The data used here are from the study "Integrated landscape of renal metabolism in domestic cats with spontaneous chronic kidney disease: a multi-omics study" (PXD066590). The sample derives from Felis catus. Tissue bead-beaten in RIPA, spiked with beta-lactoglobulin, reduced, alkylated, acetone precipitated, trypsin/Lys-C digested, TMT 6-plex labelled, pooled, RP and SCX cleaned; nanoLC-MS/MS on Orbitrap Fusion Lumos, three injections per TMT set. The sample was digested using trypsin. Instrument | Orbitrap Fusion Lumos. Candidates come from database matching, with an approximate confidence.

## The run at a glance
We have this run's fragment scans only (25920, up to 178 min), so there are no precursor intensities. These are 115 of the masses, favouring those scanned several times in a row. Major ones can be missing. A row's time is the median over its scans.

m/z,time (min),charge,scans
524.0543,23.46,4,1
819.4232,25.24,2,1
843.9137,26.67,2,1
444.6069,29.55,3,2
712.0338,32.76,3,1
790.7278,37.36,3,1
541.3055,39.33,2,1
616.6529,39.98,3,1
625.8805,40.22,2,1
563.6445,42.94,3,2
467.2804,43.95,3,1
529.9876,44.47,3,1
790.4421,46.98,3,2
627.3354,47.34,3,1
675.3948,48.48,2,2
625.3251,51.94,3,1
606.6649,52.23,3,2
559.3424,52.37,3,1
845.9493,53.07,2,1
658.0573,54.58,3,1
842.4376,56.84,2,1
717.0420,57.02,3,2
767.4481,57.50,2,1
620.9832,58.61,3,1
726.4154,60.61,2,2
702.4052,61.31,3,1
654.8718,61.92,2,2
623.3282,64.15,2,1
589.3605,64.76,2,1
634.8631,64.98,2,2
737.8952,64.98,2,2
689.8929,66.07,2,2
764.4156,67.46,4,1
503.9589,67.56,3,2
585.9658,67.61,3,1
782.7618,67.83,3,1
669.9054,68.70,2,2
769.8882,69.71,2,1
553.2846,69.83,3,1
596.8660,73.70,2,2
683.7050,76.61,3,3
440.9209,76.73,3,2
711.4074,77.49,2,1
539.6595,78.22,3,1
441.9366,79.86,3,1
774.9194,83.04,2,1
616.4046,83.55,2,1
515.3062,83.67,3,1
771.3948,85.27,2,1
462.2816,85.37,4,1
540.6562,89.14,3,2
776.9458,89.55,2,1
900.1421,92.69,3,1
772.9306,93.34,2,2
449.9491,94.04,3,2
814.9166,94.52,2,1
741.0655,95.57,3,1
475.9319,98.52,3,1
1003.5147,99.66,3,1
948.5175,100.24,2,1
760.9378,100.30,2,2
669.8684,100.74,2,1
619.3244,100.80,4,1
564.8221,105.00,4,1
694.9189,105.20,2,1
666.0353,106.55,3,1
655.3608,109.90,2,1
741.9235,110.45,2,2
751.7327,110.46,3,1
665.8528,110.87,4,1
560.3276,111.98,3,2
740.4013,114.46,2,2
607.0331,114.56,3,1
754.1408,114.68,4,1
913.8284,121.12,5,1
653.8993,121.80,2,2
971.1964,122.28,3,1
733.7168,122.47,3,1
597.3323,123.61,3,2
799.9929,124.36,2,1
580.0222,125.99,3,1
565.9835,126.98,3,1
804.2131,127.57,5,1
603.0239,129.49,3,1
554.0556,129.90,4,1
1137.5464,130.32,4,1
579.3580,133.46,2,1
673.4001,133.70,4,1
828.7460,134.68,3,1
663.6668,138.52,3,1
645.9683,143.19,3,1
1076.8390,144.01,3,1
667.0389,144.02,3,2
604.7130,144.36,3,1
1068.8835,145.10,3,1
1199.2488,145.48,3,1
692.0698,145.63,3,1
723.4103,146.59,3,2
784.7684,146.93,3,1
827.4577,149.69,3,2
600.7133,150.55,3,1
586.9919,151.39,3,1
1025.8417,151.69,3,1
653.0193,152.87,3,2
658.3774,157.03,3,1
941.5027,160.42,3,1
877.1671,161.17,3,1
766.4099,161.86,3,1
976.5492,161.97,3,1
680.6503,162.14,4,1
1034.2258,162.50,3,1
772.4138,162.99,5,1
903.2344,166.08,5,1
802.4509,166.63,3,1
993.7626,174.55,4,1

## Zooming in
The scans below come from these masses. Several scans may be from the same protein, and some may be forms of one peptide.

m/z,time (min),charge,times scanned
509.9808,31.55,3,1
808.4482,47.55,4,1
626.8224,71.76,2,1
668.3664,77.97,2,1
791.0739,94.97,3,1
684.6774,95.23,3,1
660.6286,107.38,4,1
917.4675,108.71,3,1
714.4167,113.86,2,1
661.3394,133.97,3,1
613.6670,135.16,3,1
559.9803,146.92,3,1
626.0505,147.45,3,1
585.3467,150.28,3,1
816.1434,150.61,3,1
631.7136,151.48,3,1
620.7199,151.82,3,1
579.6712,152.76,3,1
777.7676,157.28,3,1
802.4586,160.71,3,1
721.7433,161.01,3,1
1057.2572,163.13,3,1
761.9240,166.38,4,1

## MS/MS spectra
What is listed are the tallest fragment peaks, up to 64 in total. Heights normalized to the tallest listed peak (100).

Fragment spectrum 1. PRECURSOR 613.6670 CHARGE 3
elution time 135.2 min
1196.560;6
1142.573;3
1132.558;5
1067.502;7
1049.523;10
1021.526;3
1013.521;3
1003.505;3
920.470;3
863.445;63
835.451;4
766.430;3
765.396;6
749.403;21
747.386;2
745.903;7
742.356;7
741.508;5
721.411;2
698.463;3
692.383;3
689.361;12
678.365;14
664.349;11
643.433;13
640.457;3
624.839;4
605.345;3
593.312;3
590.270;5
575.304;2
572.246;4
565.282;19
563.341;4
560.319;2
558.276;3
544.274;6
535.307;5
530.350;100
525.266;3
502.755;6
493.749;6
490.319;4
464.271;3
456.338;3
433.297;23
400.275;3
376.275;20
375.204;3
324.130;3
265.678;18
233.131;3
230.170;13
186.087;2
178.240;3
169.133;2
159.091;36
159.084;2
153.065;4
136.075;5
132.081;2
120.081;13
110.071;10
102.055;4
Proposed sequence: [+229.1629]-YGDLANWM[+15.9949]IPGK[+229.1629], probability 99%
Peaks accounted for: 376.275 -> y1, 433.297 -> y2, 530.350 -> y3, 265.678 -> y3²⁺, 643.433 -> y4, 565.282 -> b3, 678.365 -> b4, 749.403 -> b5, 863.445 -> b6, 1049.523 -> b7, 1196.560 -> b8, 1132.558 -> b8-CH4SO, 721.411 -> a5, 835.451 -> a6, 1021.526 -> a7, 186.087 -> AN internal, 136.075 -> Y immonium, 159.091 -> W immonium, 230.170 -> whole tag

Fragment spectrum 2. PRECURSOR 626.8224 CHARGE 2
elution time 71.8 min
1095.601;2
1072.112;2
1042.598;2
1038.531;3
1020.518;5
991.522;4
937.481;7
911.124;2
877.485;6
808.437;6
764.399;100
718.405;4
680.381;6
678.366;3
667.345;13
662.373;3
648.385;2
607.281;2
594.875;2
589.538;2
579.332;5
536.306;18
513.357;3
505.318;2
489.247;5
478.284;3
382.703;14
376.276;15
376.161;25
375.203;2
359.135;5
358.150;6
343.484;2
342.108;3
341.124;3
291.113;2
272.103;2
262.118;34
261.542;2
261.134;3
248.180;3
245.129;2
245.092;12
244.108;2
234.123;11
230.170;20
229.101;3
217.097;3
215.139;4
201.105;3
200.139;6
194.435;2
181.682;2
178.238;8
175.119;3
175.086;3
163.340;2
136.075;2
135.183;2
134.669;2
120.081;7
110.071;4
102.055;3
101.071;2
Proposed sequence: NFNLPMC[+57.0215]K[+229.1629], probability 99%
Peaks accounted for: 376.276 -> y1, 536.306 -> y2, 667.345 -> y3, 764.399 -> y4, 382.703 -> y4²⁺, 877.485 -> y5, 991.522 -> y6, 262.118 -> b2, 376.161 -> b3, 489.247 -> b4, 244.108 -> b2-H2O, 245.092 -> b2-NH3, 358.150 -> b3-H2O, 359.135 -> b3-NH3, 234.123 -> a2, 201.105 -> PM-CO internal, 229.101 -> PM internal, 375.203 -> FNL internal, 120.081 -> F immonium, 230.170 -> whole tag

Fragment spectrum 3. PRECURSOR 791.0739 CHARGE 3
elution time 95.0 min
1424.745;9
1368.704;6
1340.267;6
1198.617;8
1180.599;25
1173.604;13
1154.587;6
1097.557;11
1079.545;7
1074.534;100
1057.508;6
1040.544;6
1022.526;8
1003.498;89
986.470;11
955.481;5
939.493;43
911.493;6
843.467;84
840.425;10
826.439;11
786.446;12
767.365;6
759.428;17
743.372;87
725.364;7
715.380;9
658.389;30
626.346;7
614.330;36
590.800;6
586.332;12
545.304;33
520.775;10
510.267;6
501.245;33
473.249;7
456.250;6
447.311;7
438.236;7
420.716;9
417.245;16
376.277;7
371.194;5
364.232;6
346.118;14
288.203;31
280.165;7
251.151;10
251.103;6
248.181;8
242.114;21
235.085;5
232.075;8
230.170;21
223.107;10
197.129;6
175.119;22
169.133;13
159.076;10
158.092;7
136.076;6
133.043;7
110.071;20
Proposed sequence: unidentified

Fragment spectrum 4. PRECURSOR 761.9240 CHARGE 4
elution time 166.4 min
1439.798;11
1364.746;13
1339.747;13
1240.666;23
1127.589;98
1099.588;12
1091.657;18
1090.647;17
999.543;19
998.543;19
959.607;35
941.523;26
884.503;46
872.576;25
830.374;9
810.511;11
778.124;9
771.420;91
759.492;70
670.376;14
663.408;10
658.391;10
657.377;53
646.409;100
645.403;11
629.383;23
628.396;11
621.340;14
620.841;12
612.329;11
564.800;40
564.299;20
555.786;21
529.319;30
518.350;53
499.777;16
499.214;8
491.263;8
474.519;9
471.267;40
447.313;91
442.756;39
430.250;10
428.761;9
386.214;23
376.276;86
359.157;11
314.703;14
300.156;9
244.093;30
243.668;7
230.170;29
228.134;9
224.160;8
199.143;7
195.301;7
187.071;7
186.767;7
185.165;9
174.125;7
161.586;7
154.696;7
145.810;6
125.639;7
Proposed sequence: [+229.1629]-AEVQNLGGELVVSGVDSAMSLIQAAK[+229.1629], probability 99%
Peaks accounted for: 376.276 -> y1, 447.313 -> y2, 224.160 -> y2²⁺, 518.350 -> y3, 646.409 -> y4, 759.492 -> y5, 872.576 -> y6, 959.607 -> y7, 1090.647 -> y8, 430.250 -> b2, 529.319 -> b3, 657.377 -> b4, 771.420 -> b5, 884.503 -> b6, 941.523 -> b7, 998.543 -> b8, 1127.589 -> b9, 1240.666 -> b10, 1339.747 -> b11, 628.396 -> y4-H2O, 629.383 -> y4-NH3, 1099.588 -> a9, 187.071 -> GE internal, 199.143 -> VV internal, 228.134 -> VQ internal, 244.093 -> GGE internal, 300.156 -> GEL internal, 359.157 -> SGVD internal, 230.170 -> whole tag, 999.543 -> b8 M+1, 1091.657 -> y8 M+1

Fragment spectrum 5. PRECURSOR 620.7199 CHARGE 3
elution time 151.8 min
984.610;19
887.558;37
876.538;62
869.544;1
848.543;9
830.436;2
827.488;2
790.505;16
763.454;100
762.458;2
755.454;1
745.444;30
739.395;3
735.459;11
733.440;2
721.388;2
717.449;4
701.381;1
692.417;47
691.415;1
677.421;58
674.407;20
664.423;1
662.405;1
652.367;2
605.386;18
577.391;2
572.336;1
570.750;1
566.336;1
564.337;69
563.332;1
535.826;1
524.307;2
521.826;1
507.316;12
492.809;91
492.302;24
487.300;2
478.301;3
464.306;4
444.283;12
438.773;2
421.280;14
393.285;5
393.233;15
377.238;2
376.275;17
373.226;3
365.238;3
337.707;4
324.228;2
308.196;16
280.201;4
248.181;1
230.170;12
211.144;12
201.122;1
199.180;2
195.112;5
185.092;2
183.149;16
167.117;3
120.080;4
Proposed sequence: [+229.1629]-YVISAIPPILGMK[+229.1629], probability 99%
Peaks accounted for: 376.275 -> y1, 507.316 -> y2, 564.337 -> y3, 677.421 -> y4, 790.505 -> y5, 887.558 -> y6, 444.283 -> y6²⁺, 984.610 -> y7, 492.809 -> y7²⁺, 393.233 -> b1, 492.302 -> b2, 605.386 -> b3, 692.417 -> b4, 763.454 -> b5, 876.538 -> b6, 674.407 -> b4-H2O, 745.444 -> b5-H2O, 365.238 -> a1, 464.306 -> a2, 577.391 -> a3, 664.423 -> a4, 735.459 -> a5, 848.543 -> a6, 167.117 -> PP-CO internal, 183.149 -> IP-CO internal, 195.112 -> PP internal, 201.122 -> IS internal, 211.144 -> IP internal, 308.196 -> IPP internal, 324.228 -> PIL internal, 421.280 -> IPPI internal, 478.301 -> PPILG internal, 230.170 -> whole tag

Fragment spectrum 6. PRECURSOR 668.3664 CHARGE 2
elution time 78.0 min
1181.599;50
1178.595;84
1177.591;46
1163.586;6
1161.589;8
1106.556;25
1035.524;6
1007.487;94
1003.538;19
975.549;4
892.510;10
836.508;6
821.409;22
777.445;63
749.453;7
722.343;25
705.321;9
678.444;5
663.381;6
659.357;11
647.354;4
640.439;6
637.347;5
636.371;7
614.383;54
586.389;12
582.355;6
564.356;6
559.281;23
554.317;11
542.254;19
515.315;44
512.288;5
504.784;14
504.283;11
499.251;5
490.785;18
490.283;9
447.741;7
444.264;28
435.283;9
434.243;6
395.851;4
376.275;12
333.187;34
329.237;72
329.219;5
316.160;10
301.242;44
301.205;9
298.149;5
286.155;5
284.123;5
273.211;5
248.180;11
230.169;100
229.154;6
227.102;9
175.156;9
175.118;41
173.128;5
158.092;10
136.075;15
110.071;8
Proposed sequence: [+229.1629]-VWVYPEGTR, probability 99%
Peaks accounted for: 175.118 -> y1, 333.187 -> y3, 559.281 -> y5, 722.343 -> y6, 821.409 -> y7, 1007.487 -> y8, 329.237 -> b1, 515.315 -> b2, 614.383 -> b3, 777.445 -> b4, 1003.538 -> b6, 158.092 -> y1-NH3, 316.160 -> y3-NH3, 542.254 -> y5-NH3, 705.321 -> y6-NH3, 301.242 -> a1, 586.389 -> a3, 749.453 -> a4, 975.549 -> a6, 659.357 -> precursor-H2O²⁺, 227.102 -> PE internal, 284.123 -> PEG internal, 286.155 -> WV internal, 136.075 -> Y immonium, 230.169 -> whole tag

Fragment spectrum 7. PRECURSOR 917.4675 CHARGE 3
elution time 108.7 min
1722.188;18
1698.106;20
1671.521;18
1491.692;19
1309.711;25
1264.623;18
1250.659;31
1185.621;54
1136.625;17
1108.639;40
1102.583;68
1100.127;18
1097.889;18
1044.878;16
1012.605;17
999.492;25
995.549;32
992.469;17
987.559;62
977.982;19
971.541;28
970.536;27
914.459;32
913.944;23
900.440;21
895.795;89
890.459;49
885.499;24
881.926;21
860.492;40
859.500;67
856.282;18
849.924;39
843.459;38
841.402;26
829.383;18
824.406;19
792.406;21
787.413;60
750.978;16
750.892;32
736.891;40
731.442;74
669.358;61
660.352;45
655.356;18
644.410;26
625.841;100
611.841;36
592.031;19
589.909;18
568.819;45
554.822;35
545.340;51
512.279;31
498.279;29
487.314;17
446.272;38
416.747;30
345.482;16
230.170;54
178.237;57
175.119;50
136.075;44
Proposed sequence: unknown
Some peaks fit a peptide that may have been co-isolated: [+229.1629]-TRPEFYLNSYM[+15.9949]DQQSVVSAIR [z=3] - 175.119 -> y1, 446.272 -> y4, 545.340 -> y5, 644.410 -> y6, 731.442 -> y7, 859.500 -> y8, 987.559 -> y9, 1102.583 -> y10, 1136.625 -> b7

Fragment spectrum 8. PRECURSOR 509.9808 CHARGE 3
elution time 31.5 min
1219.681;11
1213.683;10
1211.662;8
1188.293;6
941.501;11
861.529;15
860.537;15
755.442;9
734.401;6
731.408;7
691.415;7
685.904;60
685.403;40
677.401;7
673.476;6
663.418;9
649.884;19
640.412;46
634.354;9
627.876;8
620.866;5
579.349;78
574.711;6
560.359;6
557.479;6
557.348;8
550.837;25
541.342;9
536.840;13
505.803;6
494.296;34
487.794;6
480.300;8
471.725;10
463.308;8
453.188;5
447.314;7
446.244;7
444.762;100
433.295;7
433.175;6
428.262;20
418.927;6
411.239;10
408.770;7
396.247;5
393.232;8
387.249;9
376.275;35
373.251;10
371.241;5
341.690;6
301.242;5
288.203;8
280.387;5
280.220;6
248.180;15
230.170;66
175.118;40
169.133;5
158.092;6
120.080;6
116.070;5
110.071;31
Proposed sequence: [+229.1629]-K[+229.1629]GEDVLGPVR, probability 99%
Peaks accounted for: 175.118 -> y1, 371.241 -> y3, 428.262 -> y4, 541.342 -> y5, 640.412 -> y6, 755.442 -> y7, 941.501 -> y9, 387.249 -> b3²⁺, 444.762 -> b4²⁺, 494.296 -> b5²⁺, 550.837 -> b6²⁺, 579.349 -> b7²⁺, 627.876 -> b8²⁺, 677.401 -> b9²⁺, 158.092 -> y1-NH3, 411.239 -> y4-NH3, 230.170 -> whole tag

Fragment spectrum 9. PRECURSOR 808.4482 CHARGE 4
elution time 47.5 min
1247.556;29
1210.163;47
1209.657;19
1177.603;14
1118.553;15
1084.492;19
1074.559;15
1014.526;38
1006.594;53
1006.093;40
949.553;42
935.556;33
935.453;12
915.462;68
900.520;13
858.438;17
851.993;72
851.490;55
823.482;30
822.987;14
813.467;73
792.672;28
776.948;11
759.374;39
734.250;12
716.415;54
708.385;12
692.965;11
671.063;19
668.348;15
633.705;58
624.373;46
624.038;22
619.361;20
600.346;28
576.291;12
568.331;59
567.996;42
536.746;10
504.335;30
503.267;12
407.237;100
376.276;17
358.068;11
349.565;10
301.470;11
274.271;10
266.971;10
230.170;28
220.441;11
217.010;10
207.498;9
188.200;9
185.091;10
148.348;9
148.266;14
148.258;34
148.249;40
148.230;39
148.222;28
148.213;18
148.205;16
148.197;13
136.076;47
Proposed sequence: [+229.1629]-K[+229.1629]NEK[+229.1629]EAAGEGPVLYEDPPDQK[+229.1629], probability 99%
Peaks accounted for: 376.276 -> y1, 504.335 -> y2, 619.361 -> y3, 716.415 -> y4, 813.467 -> y5, 407.237 -> y5²⁺, 858.438 -> y13²⁺, 822.987 -> b9²⁺, 851.490 -> b10²⁺, 567.996 -> b10³⁺, 600.346 -> b11³⁺, 949.553 -> b12²⁺, 1006.093 -> b13²⁺, 671.063 -> b13³⁺, 1209.657 -> b16²⁺, 136.076 -> Y immonium, 230.170 -> whole tag, 568.331 -> b10³⁺ M+1, 851.993 -> b10²⁺ M+1, 1006.594 -> b13²⁺ M+1, 1210.163 -> b16²⁺ M+1

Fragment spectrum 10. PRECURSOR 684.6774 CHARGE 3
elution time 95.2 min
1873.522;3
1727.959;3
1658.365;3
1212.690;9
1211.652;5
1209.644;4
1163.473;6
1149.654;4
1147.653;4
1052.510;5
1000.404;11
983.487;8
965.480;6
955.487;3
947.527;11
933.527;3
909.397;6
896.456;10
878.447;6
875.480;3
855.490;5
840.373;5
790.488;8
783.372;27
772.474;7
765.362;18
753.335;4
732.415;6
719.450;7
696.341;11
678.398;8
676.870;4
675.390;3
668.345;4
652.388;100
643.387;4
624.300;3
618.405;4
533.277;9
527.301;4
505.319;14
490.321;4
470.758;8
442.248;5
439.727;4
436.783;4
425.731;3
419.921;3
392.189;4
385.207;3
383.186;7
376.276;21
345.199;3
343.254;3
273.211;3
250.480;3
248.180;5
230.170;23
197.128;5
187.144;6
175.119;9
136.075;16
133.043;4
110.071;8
Proposed sequence: [+229.1629]-AYC[+57.0215]ESC[+57.0215]YVATLEK[+229.1629], probability 99%
Peaks accounted for: 376.276 -> y1, 505.319 -> y2, 618.405 -> y3, 719.450 -> y4, 790.488 -> y5, 624.300 -> b3, 753.335 -> b4, 840.373 -> b5, 1000.404 -> b6, 1163.473 -> b7, 772.474 -> y5-H2O, 273.211 -> a1, 133.043 -> C(cam) immonium, 136.075 -> Y immonium, 230.170 -> whole tag

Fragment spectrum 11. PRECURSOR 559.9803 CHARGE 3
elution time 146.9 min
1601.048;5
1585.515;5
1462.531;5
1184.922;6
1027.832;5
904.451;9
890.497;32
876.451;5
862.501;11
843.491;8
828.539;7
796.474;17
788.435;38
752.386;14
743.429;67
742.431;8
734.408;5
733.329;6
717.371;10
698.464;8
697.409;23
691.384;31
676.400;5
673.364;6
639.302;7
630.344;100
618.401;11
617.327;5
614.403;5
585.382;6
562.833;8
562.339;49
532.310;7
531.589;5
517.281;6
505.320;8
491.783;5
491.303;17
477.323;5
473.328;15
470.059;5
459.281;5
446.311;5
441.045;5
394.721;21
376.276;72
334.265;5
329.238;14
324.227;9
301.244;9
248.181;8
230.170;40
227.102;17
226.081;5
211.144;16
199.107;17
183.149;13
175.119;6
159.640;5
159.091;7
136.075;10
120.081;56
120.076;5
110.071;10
Proposed sequence: [+229.1629]-VWDLFPEADK[+229.1629], probability 99%
Peaks accounted for: 376.276 -> y1, 491.303 -> y2, 562.339 -> y3, 691.384 -> y4, 788.435 -> y5, 394.721 -> y5²⁺, 329.238 -> b1, 630.344 -> b3, 743.429 -> b4, 890.497 -> b5, 301.244 -> a1, 862.501 -> a5, 199.107 -> PE-CO internal, 227.102 -> PE internal, 120.081 -> F immonium, 159.091 -> W immonium, 230.170 -> whole tag

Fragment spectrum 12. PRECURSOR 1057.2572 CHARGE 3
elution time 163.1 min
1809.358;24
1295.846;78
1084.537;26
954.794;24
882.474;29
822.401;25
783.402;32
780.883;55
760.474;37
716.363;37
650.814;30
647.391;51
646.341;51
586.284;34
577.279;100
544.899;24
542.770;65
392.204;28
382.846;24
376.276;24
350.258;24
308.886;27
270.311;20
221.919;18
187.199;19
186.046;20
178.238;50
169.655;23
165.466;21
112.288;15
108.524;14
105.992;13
Proposed sequence: [+229.1629]-AVMDHVSDSFLETNVPLLVLIEAAK[+229.1629], probability 90%
Peaks accounted for: 376.276 -> y1, 647.391 -> y4, 760.474 -> y5, 1295.846 -> y10, 646.341 -> b4, 783.402 -> b5, 392.204 -> b5²⁺, 882.474 -> b6, 1084.537 -> b8, 542.770 -> b8²⁺, 586.284 -> b9²⁺, 716.363 -> b11²⁺, 780.883 -> b12²⁺, 577.279 -> b9-H2O²⁺, 650.814 -> b10-H2O²⁺, 822.401 -> b13-H2O²⁺

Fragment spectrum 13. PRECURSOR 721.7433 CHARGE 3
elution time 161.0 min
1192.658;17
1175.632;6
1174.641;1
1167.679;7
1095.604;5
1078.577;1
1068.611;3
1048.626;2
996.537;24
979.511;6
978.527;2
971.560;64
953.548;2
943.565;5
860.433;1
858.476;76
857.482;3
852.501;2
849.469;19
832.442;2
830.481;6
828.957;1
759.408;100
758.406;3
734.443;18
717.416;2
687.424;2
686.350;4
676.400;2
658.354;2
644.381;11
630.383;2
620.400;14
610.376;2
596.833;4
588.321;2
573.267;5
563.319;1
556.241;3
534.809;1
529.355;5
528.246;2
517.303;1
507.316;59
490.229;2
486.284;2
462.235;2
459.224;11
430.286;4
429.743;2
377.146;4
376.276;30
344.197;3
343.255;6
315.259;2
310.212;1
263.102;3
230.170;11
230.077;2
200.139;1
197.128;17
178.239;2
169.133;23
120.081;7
Proposed sequence: [+229.1629]-ISVDDVLPVFDNLMK[+229.1629], probability 99%
Peaks accounted for: 376.276 -> y1, 507.316 -> y2, 620.400 -> y3, 734.443 -> y4, 849.469 -> y5, 996.537 -> y6, 1095.604 -> y7, 1192.658 -> y8, 596.833 -> y8²⁺, 343.255 -> b1, 430.286 -> b2, 529.355 -> b3, 644.381 -> b4, 759.408 -> b5, 858.476 -> b6, 971.560 -> b7, 1068.611 -> b8, 1167.679 -> b9, 717.416 -> y4-NH3, 832.442 -> y5-NH3, 978.527 -> y6-H2O, 979.511 -> y6-NH3, 1078.577 -> y7-NH3, 1174.641 -> y8-H2O, 1175.632 -> y8-NH3, 588.321 -> y8-NH3²⁺, 953.548 -> b7-H2O, 315.259 -> a1, 830.481 -> a6, 943.565 -> a7, 169.133 -> PV-CO internal, 197.128 -> PV internal, 230.077 -> DN internal, 263.102 -> FD internal, 310.212 -> VLP internal, 344.197 -> PVF internal, 377.146 -> FDN internal, 459.224 -> PVFD internal, 490.229 -> FDNL internal, 573.267 -> PVFDN internal, 686.350 -> PVFDNL internal, 120.081 -> F immonium, 230.170 -> whole tag

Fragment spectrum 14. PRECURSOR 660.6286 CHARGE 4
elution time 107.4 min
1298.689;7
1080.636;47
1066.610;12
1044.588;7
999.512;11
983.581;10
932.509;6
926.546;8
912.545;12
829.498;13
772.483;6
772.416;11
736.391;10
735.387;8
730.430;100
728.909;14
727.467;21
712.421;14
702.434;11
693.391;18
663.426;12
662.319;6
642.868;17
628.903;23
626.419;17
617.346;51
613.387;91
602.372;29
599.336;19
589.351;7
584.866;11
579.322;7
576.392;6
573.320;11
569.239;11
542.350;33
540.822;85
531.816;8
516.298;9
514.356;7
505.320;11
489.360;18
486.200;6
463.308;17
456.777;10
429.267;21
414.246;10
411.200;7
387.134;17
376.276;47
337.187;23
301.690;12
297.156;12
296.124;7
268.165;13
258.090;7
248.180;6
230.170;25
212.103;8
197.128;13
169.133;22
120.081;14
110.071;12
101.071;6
Proposed sequence: [+229.1629]-AAGSTIPVASVATGFPAGQTHLK[+229.1629], probability 99%
Peaks accounted for: 376.276 -> y1, 489.360 -> y2, 626.419 -> y3, 727.467 -> y4, 912.545 -> y6, 456.777 -> y6²⁺, 983.581 -> y7, 1080.636 -> y8, 540.822 -> y8²⁺, 642.868 -> y10²⁺, 693.391 -> y11²⁺, 728.909 -> y12²⁺, 429.267 -> b3, 516.298 -> b4, 617.346 -> b5, 730.430 -> b6, 926.546 -> b8, 531.816 -> y8-H2O²⁺, 599.336 -> b5-H2O, 712.421 -> b6-H2O, 1066.610 -> b10-H2O, 589.351 -> a5, 702.434 -> a6, 169.133 -> PV-CO internal, 197.128 -> PV internal, 268.165 -> PVA internal, 101.071 -> Q immonium, 110.071 -> H immonium, 120.081 -> F immonium, 230.170 -> whole tag

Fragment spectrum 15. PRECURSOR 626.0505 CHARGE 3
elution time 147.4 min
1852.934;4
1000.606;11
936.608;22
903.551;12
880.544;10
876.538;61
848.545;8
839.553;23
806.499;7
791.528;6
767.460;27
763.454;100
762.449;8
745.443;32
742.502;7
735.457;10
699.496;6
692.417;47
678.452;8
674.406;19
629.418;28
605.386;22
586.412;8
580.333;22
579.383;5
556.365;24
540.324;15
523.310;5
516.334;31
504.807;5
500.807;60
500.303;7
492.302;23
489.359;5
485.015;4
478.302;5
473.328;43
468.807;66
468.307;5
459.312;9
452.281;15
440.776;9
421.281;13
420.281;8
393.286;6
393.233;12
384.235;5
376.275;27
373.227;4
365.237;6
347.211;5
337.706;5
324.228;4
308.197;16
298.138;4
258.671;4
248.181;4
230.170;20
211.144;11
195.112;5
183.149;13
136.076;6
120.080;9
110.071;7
Relative to scan 5, the neutral mass is about 15.99 Da heavier. Recurring here: that scan's b1, b2, b3, b4, b5, b6 and y1. Shifted by that mass, divided by the ion's charge: that scan's y2 to 523.310, y3 to 580.333, y5 to 806.499, y6 to 903.551, y6²⁺ to 452.281.
Proposed sequence: [+229.1629]-YVISAIPPILGM[+15.9949]K[+229.1629], probability 99%
Peaks accounted for: 376.275 -> y1, 523.310 -> y2, 580.333 -> y3, 347.211 -> y4²⁺, 806.499 -> y5, 903.551 -> y6, 452.281 -> y6²⁺, 1000.606 -> y7, 500.807 -> y7²⁺, 393.233 -> b1, 492.302 -> b2, 605.386 -> b3, 692.417 -> b4, 763.454 -> b5, 876.538 -> b6, 459.312 -> y2-CH4SO, 516.334 -> y3-CH4SO, 629.418 -> y4-CH4SO, 742.502 -> y5-CH4SO, 839.553 -> y6-CH4SO, 420.281 -> y6-CH4SO²⁺, 936.608 -> y7-CH4SO, 468.807 -> y7-CH4SO²⁺, 674.406 -> b4-H2O, 745.443 -> b5-H2O, 365.237 -> a1, 735.457 -> a5, 848.545 -> a6, 183.149 -> IP-CO internal, 195.112 -> PP internal, 211.144 -> IP internal, 308.197 -> IPP internal, 324.228 -> PIL internal, 421.281 -> IPPI internal, 478.302 -> PPILG internal, 136.076 -> Y immonium, 230.170 -> whole tag

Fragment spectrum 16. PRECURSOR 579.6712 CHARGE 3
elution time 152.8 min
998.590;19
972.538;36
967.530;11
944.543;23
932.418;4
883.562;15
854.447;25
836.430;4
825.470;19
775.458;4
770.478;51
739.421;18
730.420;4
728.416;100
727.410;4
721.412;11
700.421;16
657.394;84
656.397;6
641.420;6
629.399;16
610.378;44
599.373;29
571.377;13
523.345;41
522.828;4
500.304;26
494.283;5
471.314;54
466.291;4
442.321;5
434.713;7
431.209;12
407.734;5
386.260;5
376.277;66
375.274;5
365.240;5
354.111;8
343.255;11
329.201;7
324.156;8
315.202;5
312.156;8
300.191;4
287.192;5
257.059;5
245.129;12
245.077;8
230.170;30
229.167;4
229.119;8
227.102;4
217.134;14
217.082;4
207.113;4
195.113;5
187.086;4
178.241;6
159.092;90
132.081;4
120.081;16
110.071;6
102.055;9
Proposed sequence: [+229.1629]-LQWLLDESFK[+229.1629], probability 99%
Peaks accounted for: 376.277 -> y1, 523.345 -> y2, 610.378 -> y3, 739.421 -> y4, 854.447 -> y5, 967.530 -> y6, 343.255 -> b1, 471.314 -> b2, 657.394 -> b3, 770.478 -> b4, 883.562 -> b5, 998.590 -> b6, 721.412 -> y4-H2O, 836.430 -> y5-H2O, 629.399 -> a3, 217.082 -> ES internal, 229.119 -> LD internal, 245.077 -> DE internal, 102.055 -> E immonium, 120.081 -> F immonium, 159.092 -> W immonium, 230.170 -> whole tag

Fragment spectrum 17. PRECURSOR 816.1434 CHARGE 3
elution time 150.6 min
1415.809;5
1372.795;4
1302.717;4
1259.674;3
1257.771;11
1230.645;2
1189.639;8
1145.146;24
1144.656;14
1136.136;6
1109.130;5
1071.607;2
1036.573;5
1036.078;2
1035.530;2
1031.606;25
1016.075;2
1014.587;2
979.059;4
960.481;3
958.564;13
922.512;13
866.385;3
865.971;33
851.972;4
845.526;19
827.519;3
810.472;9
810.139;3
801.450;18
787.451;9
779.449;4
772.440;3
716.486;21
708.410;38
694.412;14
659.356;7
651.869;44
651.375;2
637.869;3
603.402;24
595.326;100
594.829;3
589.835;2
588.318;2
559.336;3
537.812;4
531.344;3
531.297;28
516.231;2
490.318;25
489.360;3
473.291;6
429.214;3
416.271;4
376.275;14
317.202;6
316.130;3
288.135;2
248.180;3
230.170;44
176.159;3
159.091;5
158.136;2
Proposed sequence: [+229.1629]-SVDGK[+229.1629]EDLIWELLNK[+229.1629], probability 99%
Peaks accounted for: 376.275 -> y1, 490.318 -> y2, 603.402 -> y3, 716.486 -> y4, 845.526 -> y5, 1031.606 -> y6, 1257.771 -> y8, 1372.795 -> y9, 958.564 -> y12²⁺, 1016.075 -> y13²⁺, 317.202 -> b1, 416.271 -> b2, 531.297 -> b3, 588.318 -> b4, 473.291 -> b5²⁺, 537.812 -> b6²⁺, 1189.639 -> b7, 595.326 -> b7²⁺, 1302.717 -> b8, 651.869 -> b8²⁺, 1415.809 -> b9, 708.410 -> b9²⁺, 801.450 -> b10²⁺, 865.971 -> b11²⁺, 922.512 -> b12²⁺, 979.059 -> b13²⁺, 1036.078 -> b14²⁺, 827.519 -> y5-H2O, 1014.587 -> y6-NH3, 810.139 -> precursor-H2O³⁺, 810.472 -> precursor-NH3³⁺, 288.135 -> WE-CO internal, 316.130 -> WE internal, 429.214 -> IWE internal, 659.356 -> DGK[+229.1629]E internal, 159.091 -> W immonium, 230.170 -> whole tag, 1036.573 -> b14²⁺ M+1

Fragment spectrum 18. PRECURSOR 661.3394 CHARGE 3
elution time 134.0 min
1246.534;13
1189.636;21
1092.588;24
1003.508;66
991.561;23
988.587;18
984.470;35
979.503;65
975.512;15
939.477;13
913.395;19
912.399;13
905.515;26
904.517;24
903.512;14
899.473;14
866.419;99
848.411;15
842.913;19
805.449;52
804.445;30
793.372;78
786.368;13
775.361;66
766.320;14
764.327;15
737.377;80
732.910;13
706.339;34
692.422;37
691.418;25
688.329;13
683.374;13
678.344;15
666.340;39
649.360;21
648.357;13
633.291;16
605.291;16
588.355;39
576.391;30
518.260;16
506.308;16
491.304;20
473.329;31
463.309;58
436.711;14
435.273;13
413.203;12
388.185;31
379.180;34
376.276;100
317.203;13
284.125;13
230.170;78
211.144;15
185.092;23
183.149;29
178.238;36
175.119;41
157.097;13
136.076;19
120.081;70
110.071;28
Proposed sequence: [+229.1629]-QC[+57.0215]STSPLLEAC[+57.0215]AFLR, probability 99%
Peaks accounted for: 175.119 -> y1, 435.273 -> y3, 506.308 -> y4, 666.340 -> y5, 737.377 -> y6, 866.419 -> y7, 979.503 -> y8, 1092.588 -> y9, 1189.636 -> y10, 518.260 -> b2, 605.291 -> b3, 706.339 -> b4, 793.372 -> b5, 1003.508 -> b7, 848.411 -> y7-H2O, 688.329 -> b4-H2O, 775.361 -> b5-H2O, 678.344 -> a4, 975.512 -> a7, 120.081 -> F immonium, 230.170 -> whole tag
Probably mixed in: [+229.1629]-SPFSVGVSPSLDLSK[+229.1629] [z=3] - 376.276 -> y1, 463.309 -> y2, 576.391 -> y3, 648.357 -> b4, 691.418 -> y4, 804.445 -> b6, 903.512 -> b7, 988.587 -> y7

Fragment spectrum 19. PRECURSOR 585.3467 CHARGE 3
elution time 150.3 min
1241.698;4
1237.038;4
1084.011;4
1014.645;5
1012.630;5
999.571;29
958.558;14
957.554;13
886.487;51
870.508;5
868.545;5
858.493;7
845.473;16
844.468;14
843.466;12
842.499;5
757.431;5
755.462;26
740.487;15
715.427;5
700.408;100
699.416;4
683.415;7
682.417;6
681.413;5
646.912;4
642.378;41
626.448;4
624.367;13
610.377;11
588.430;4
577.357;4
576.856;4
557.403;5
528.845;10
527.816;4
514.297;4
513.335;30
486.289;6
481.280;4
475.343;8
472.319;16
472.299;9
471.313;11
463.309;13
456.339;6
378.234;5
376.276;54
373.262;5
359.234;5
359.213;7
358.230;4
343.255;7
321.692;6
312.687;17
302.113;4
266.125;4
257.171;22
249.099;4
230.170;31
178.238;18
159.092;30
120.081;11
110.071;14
Proposed sequence: [+229.1629]-ELIDWLIEHK[+229.1629], probability 99%
Peaks accounted for: 376.276 -> y1, 513.335 -> y2, 257.171 -> y2²⁺, 642.378 -> y3, 321.692 -> y3²⁺, 755.462 -> y4, 378.234 -> y4²⁺, 868.545 -> y5, 527.816 -> y6²⁺, 359.213 -> b1, 472.299 -> b2, 700.408 -> b4, 886.487 -> b5, 999.571 -> b6, 1241.698 -> b8, 624.367 -> y3-H2O, 312.687 -> y3-H2O²⁺, 858.493 -> a5, 302.113 -> DW internal, 110.071 -> H immonium, 159.092 -> W immonium, 230.170 -> whole tag

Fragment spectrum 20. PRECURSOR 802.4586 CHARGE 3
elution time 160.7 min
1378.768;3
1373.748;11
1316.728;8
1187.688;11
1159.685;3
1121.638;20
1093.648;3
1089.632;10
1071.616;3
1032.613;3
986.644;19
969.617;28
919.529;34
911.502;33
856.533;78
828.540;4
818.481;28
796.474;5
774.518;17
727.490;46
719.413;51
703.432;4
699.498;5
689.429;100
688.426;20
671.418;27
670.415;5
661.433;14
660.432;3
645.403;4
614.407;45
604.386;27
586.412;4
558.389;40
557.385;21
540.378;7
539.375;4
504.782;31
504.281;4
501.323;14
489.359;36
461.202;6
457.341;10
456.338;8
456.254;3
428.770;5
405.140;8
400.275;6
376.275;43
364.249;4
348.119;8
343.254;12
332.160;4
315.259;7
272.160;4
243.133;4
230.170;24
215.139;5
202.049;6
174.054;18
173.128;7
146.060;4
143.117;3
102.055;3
Proposed sequence: [+229.1629]-GLTLIELW[+31.9898]EGLTVDDIK[+229.1629], probability 90%
Peaks accounted for: 376.275 -> y1, 489.359 -> y2, 604.386 -> y3, 719.413 -> y4, 818.481 -> y5, 919.529 -> y6, 1032.613 -> y7, 1089.632 -> y8, 400.275 -> b2, 501.323 -> b3, 614.407 -> b4, 727.490 -> b5, 856.533 -> b6, 969.617 -> b7, 1187.688 -> b8, 1316.728 -> b9, 1373.748 -> b10, 1071.616 -> y8-H2O, 586.412 -> a4, 699.498 -> a5, 828.540 -> a6, 1159.685 -> a8, 215.139 -> LT internal, 243.133 -> IE internal, 272.160 -> GLT internal, 332.160 -> LW[+31.9898] internal, 348.119 -> W[+31.9898]E internal, 405.140 -> W[+31.9898]EG internal, 461.202 -> ELW[+31.9898] internal, 102.055 -> E immonium, 230.170 -> whole tag

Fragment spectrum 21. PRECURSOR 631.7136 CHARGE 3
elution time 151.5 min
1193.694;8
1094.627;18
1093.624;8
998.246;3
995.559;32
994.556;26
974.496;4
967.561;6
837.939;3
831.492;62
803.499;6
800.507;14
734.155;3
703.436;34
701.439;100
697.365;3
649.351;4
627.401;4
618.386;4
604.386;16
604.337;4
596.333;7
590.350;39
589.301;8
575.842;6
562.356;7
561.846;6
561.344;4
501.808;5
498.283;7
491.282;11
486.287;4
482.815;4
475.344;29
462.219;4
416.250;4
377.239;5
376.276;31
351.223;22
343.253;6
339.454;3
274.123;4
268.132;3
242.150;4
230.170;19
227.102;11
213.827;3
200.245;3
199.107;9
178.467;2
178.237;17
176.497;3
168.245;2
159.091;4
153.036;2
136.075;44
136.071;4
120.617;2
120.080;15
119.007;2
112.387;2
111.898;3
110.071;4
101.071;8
Proposed sequence: [+229.1629]-FNVLQYVVPEVK[+229.1629], probability 99%
Peaks accounted for: 376.276 -> y1, 475.344 -> y2, 604.386 -> y3, 701.439 -> y4, 351.223 -> y4²⁺, 800.507 -> y5, 377.239 -> b1, 491.282 -> b2, 590.350 -> b3, 703.436 -> b4, 831.492 -> b5, 994.556 -> b6, 1093.624 -> b7, 562.356 -> a3, 803.499 -> a5, 199.107 -> PE-CO internal, 227.102 -> PE internal, 242.150 -> LQ internal, 101.071 -> Q immonium, 120.080 -> F immonium, 136.075 -> Y immonium, 230.170 -> whole tag

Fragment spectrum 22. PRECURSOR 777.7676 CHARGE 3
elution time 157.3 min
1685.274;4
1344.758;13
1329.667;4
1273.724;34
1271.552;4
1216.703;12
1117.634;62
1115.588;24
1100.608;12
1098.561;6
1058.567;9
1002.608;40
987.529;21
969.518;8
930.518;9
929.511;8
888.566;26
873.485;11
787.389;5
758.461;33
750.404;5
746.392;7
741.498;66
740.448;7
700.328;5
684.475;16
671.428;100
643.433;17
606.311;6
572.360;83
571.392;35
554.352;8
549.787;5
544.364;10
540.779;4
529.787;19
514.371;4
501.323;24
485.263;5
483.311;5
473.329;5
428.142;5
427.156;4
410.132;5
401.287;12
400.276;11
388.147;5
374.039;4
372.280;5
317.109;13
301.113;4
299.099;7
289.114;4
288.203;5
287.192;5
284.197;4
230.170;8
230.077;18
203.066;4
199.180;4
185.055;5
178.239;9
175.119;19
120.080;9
Proposed sequence: [+229.1629]-GLTAVSN[+0.9840]NAGVDNFGLGLLLR, probability 90%; or [+229.1629]-GLTAVSNN[+0.9840]AGVDNFGLGLLLR, probability 10%
Too few site-determining ions to place the modification firmly.
Peaks accounted for (best match): 175.119 -> y1, 288.203 -> y2, 401.287 -> y3, 514.371 -> y4, 571.392 -> y5, 684.475 -> y6, 741.498 -> y7, 888.566 -> y8, 1002.608 -> y9, 1117.634 -> y10, 1216.703 -> y11, 1273.724 -> y12, 1344.758 -> y13, 287.192 -> b1, 400.276 -> b2, 501.323 -> b3, 572.360 -> b4, 671.428 -> b5, 758.461 -> b6, 873.485 -> b7, 987.529 -> b8, 1058.567 -> b9, 1115.588 -> b10, 1100.608 -> y10-NH3, 483.311 -> b3-H2O, 554.352 -> b4-H2O, 740.448 -> b6-H2O, 969.518 -> b8-H2O, 1098.561 -> b10-NH3, 372.280 -> a2, 473.329 -> a3, 544.364 -> a4, 643.433 -> a5, 185.055 -> SN[+0.9840]-H2O internal, 203.066 -> SN[+0.9840] internal, 230.077 -> N[+0.9840]N internal, 284.197 -> LGL internal, 299.099 -> SN[+0.9840]N-H2O internal, 301.113 -> N[+0.9840]NA internal, 317.109 -> SN[+0.9840]N internal, 388.147 -> SN[+0.9840]NA internal, 120.080 -> F immonium, 230.170 -> whole tag

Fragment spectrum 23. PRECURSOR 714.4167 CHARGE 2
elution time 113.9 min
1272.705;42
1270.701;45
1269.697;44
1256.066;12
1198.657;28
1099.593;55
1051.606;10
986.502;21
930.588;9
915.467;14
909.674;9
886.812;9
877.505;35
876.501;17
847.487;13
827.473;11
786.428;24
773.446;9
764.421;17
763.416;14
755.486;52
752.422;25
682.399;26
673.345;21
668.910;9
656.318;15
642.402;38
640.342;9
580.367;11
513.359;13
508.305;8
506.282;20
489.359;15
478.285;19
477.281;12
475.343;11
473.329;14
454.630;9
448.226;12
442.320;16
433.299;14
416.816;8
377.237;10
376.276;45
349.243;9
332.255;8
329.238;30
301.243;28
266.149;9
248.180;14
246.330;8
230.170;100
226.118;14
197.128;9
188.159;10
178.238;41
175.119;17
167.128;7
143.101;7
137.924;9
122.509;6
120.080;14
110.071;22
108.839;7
Proposed sequence: [+229.1629]-VLAELPQC[+57.0215]LR, probability 99%
Peaks accounted for: 175.119 -> y1, 673.345 -> y5, 786.428 -> y6, 915.467 -> y7, 986.502 -> y8, 1099.593 -> y9, 329.238 -> b1, 442.320 -> b2, 513.359 -> b3, 642.402 -> b4, 755.486 -> b5, 656.318 -> y5-NH3, 301.243 -> a1, 230.170 -> whole tag

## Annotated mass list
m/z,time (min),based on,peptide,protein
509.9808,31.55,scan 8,[+229.1629]-K[+229.1629]GEDVLGPVR,MARS1
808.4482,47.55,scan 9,[+229.1629]-K[+229.1629]NEK[+229.1629]EAAGEGPVLYEDPPDQK[+229.1629],APEX1
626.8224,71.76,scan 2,NFNLPMC[+57.0215]K[+229.1629],OXCT1
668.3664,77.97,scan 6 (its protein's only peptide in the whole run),[+229.1629]-VWVYPEGTR,AGPAT2 (rests on one peptide)
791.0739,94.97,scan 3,no label,-
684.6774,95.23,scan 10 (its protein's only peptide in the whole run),[+229.1629]-AYC[+57.0215]ESC[+57.0215]YVATLEK[+229.1629],TRIP6 (rests on one peptide)
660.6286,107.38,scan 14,[+229.1629]-AAGSTIPVASVATGFPAGQTHLK[+229.1629],DERA
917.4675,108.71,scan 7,no label,-
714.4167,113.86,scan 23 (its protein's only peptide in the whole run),[+229.1629]-VLAELPQC[+57.0215]LR,ALKBH5 (rests on one peptide)
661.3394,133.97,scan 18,[+229.1629]-QC[+57.0215]STSPLLEAC[+57.0215]AFLR,LTF
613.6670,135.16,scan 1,[+229.1629]-YGDLANWM[+15.9949]IPGK[+229.1629],OXCT1
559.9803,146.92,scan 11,[+229.1629]-VWDLFPEADK[+229.1629],Eukaryotic translation initiation factor 3 subunit C (A0ABI7ZZD1)
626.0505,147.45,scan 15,[+229.1629]-YVISAIPPILGM[+15.9949]K[+229.1629],MAOB
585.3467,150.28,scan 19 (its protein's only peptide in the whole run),[+229.1629]-ELIDWLIEHK[+229.1629],DEPTOR (rests on one peptide)
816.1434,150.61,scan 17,[+229.1629]-SVDGK[+229.1629]EDLIWELLNK[+229.1629],LTF
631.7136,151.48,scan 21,[+229.1629]-FNVLQYVVPEVK[+229.1629],EIF3A
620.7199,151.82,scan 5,[+229.1629]-YVISAIPPILGMK[+229.1629],MAOB
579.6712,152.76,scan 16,[+229.1629]-LQWLLDESFK[+229.1629],ERAP1
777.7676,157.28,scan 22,[+229.1629]-GLTAVSN[+0.9840]NAGVDNFGLGLLLR (site uncertain),OXCT1
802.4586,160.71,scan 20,[+229.1629]-GLTLIELW[+31.9898]EGLTVDDIK[+229.1629],OXCT1
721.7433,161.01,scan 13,[+229.1629]-ISVDDVLPVFDNLMK[+229.1629],Cathepsin D (A0ABI7W5T3)
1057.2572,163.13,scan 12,[+229.1629]-AVMDHVSDSFLETNVPLLVLIEAAK[+229.1629],CTNNA1
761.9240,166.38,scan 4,[+229.1629]-AEVQNLGGELVVSGVDSAMSLIQAAK[+229.1629],CTNNA1

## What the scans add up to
- Scans 1, 2, 20 and 22: 4 peptides of Succinyl-CoA:3-ketoacid-coenzyme A transferase (OXCT1, A0ABI7Z214). These scans cover residues 84-104, 229-236, 407-418 and 483-499 of its 520 residues.
- Scans 4 and 12: 2 peptides of Catenin alpha 1 (CTNNA1, A0ABI7ZCV9). These scans cover residues 407-431 and 820-845 of its 928 residues.
- Scans 17 and 18: 2 peptides of Lactotransferrin (LTF, A0ABI7ZH21). These scans cover residues 278-292 and 693-707 of its 708 residues.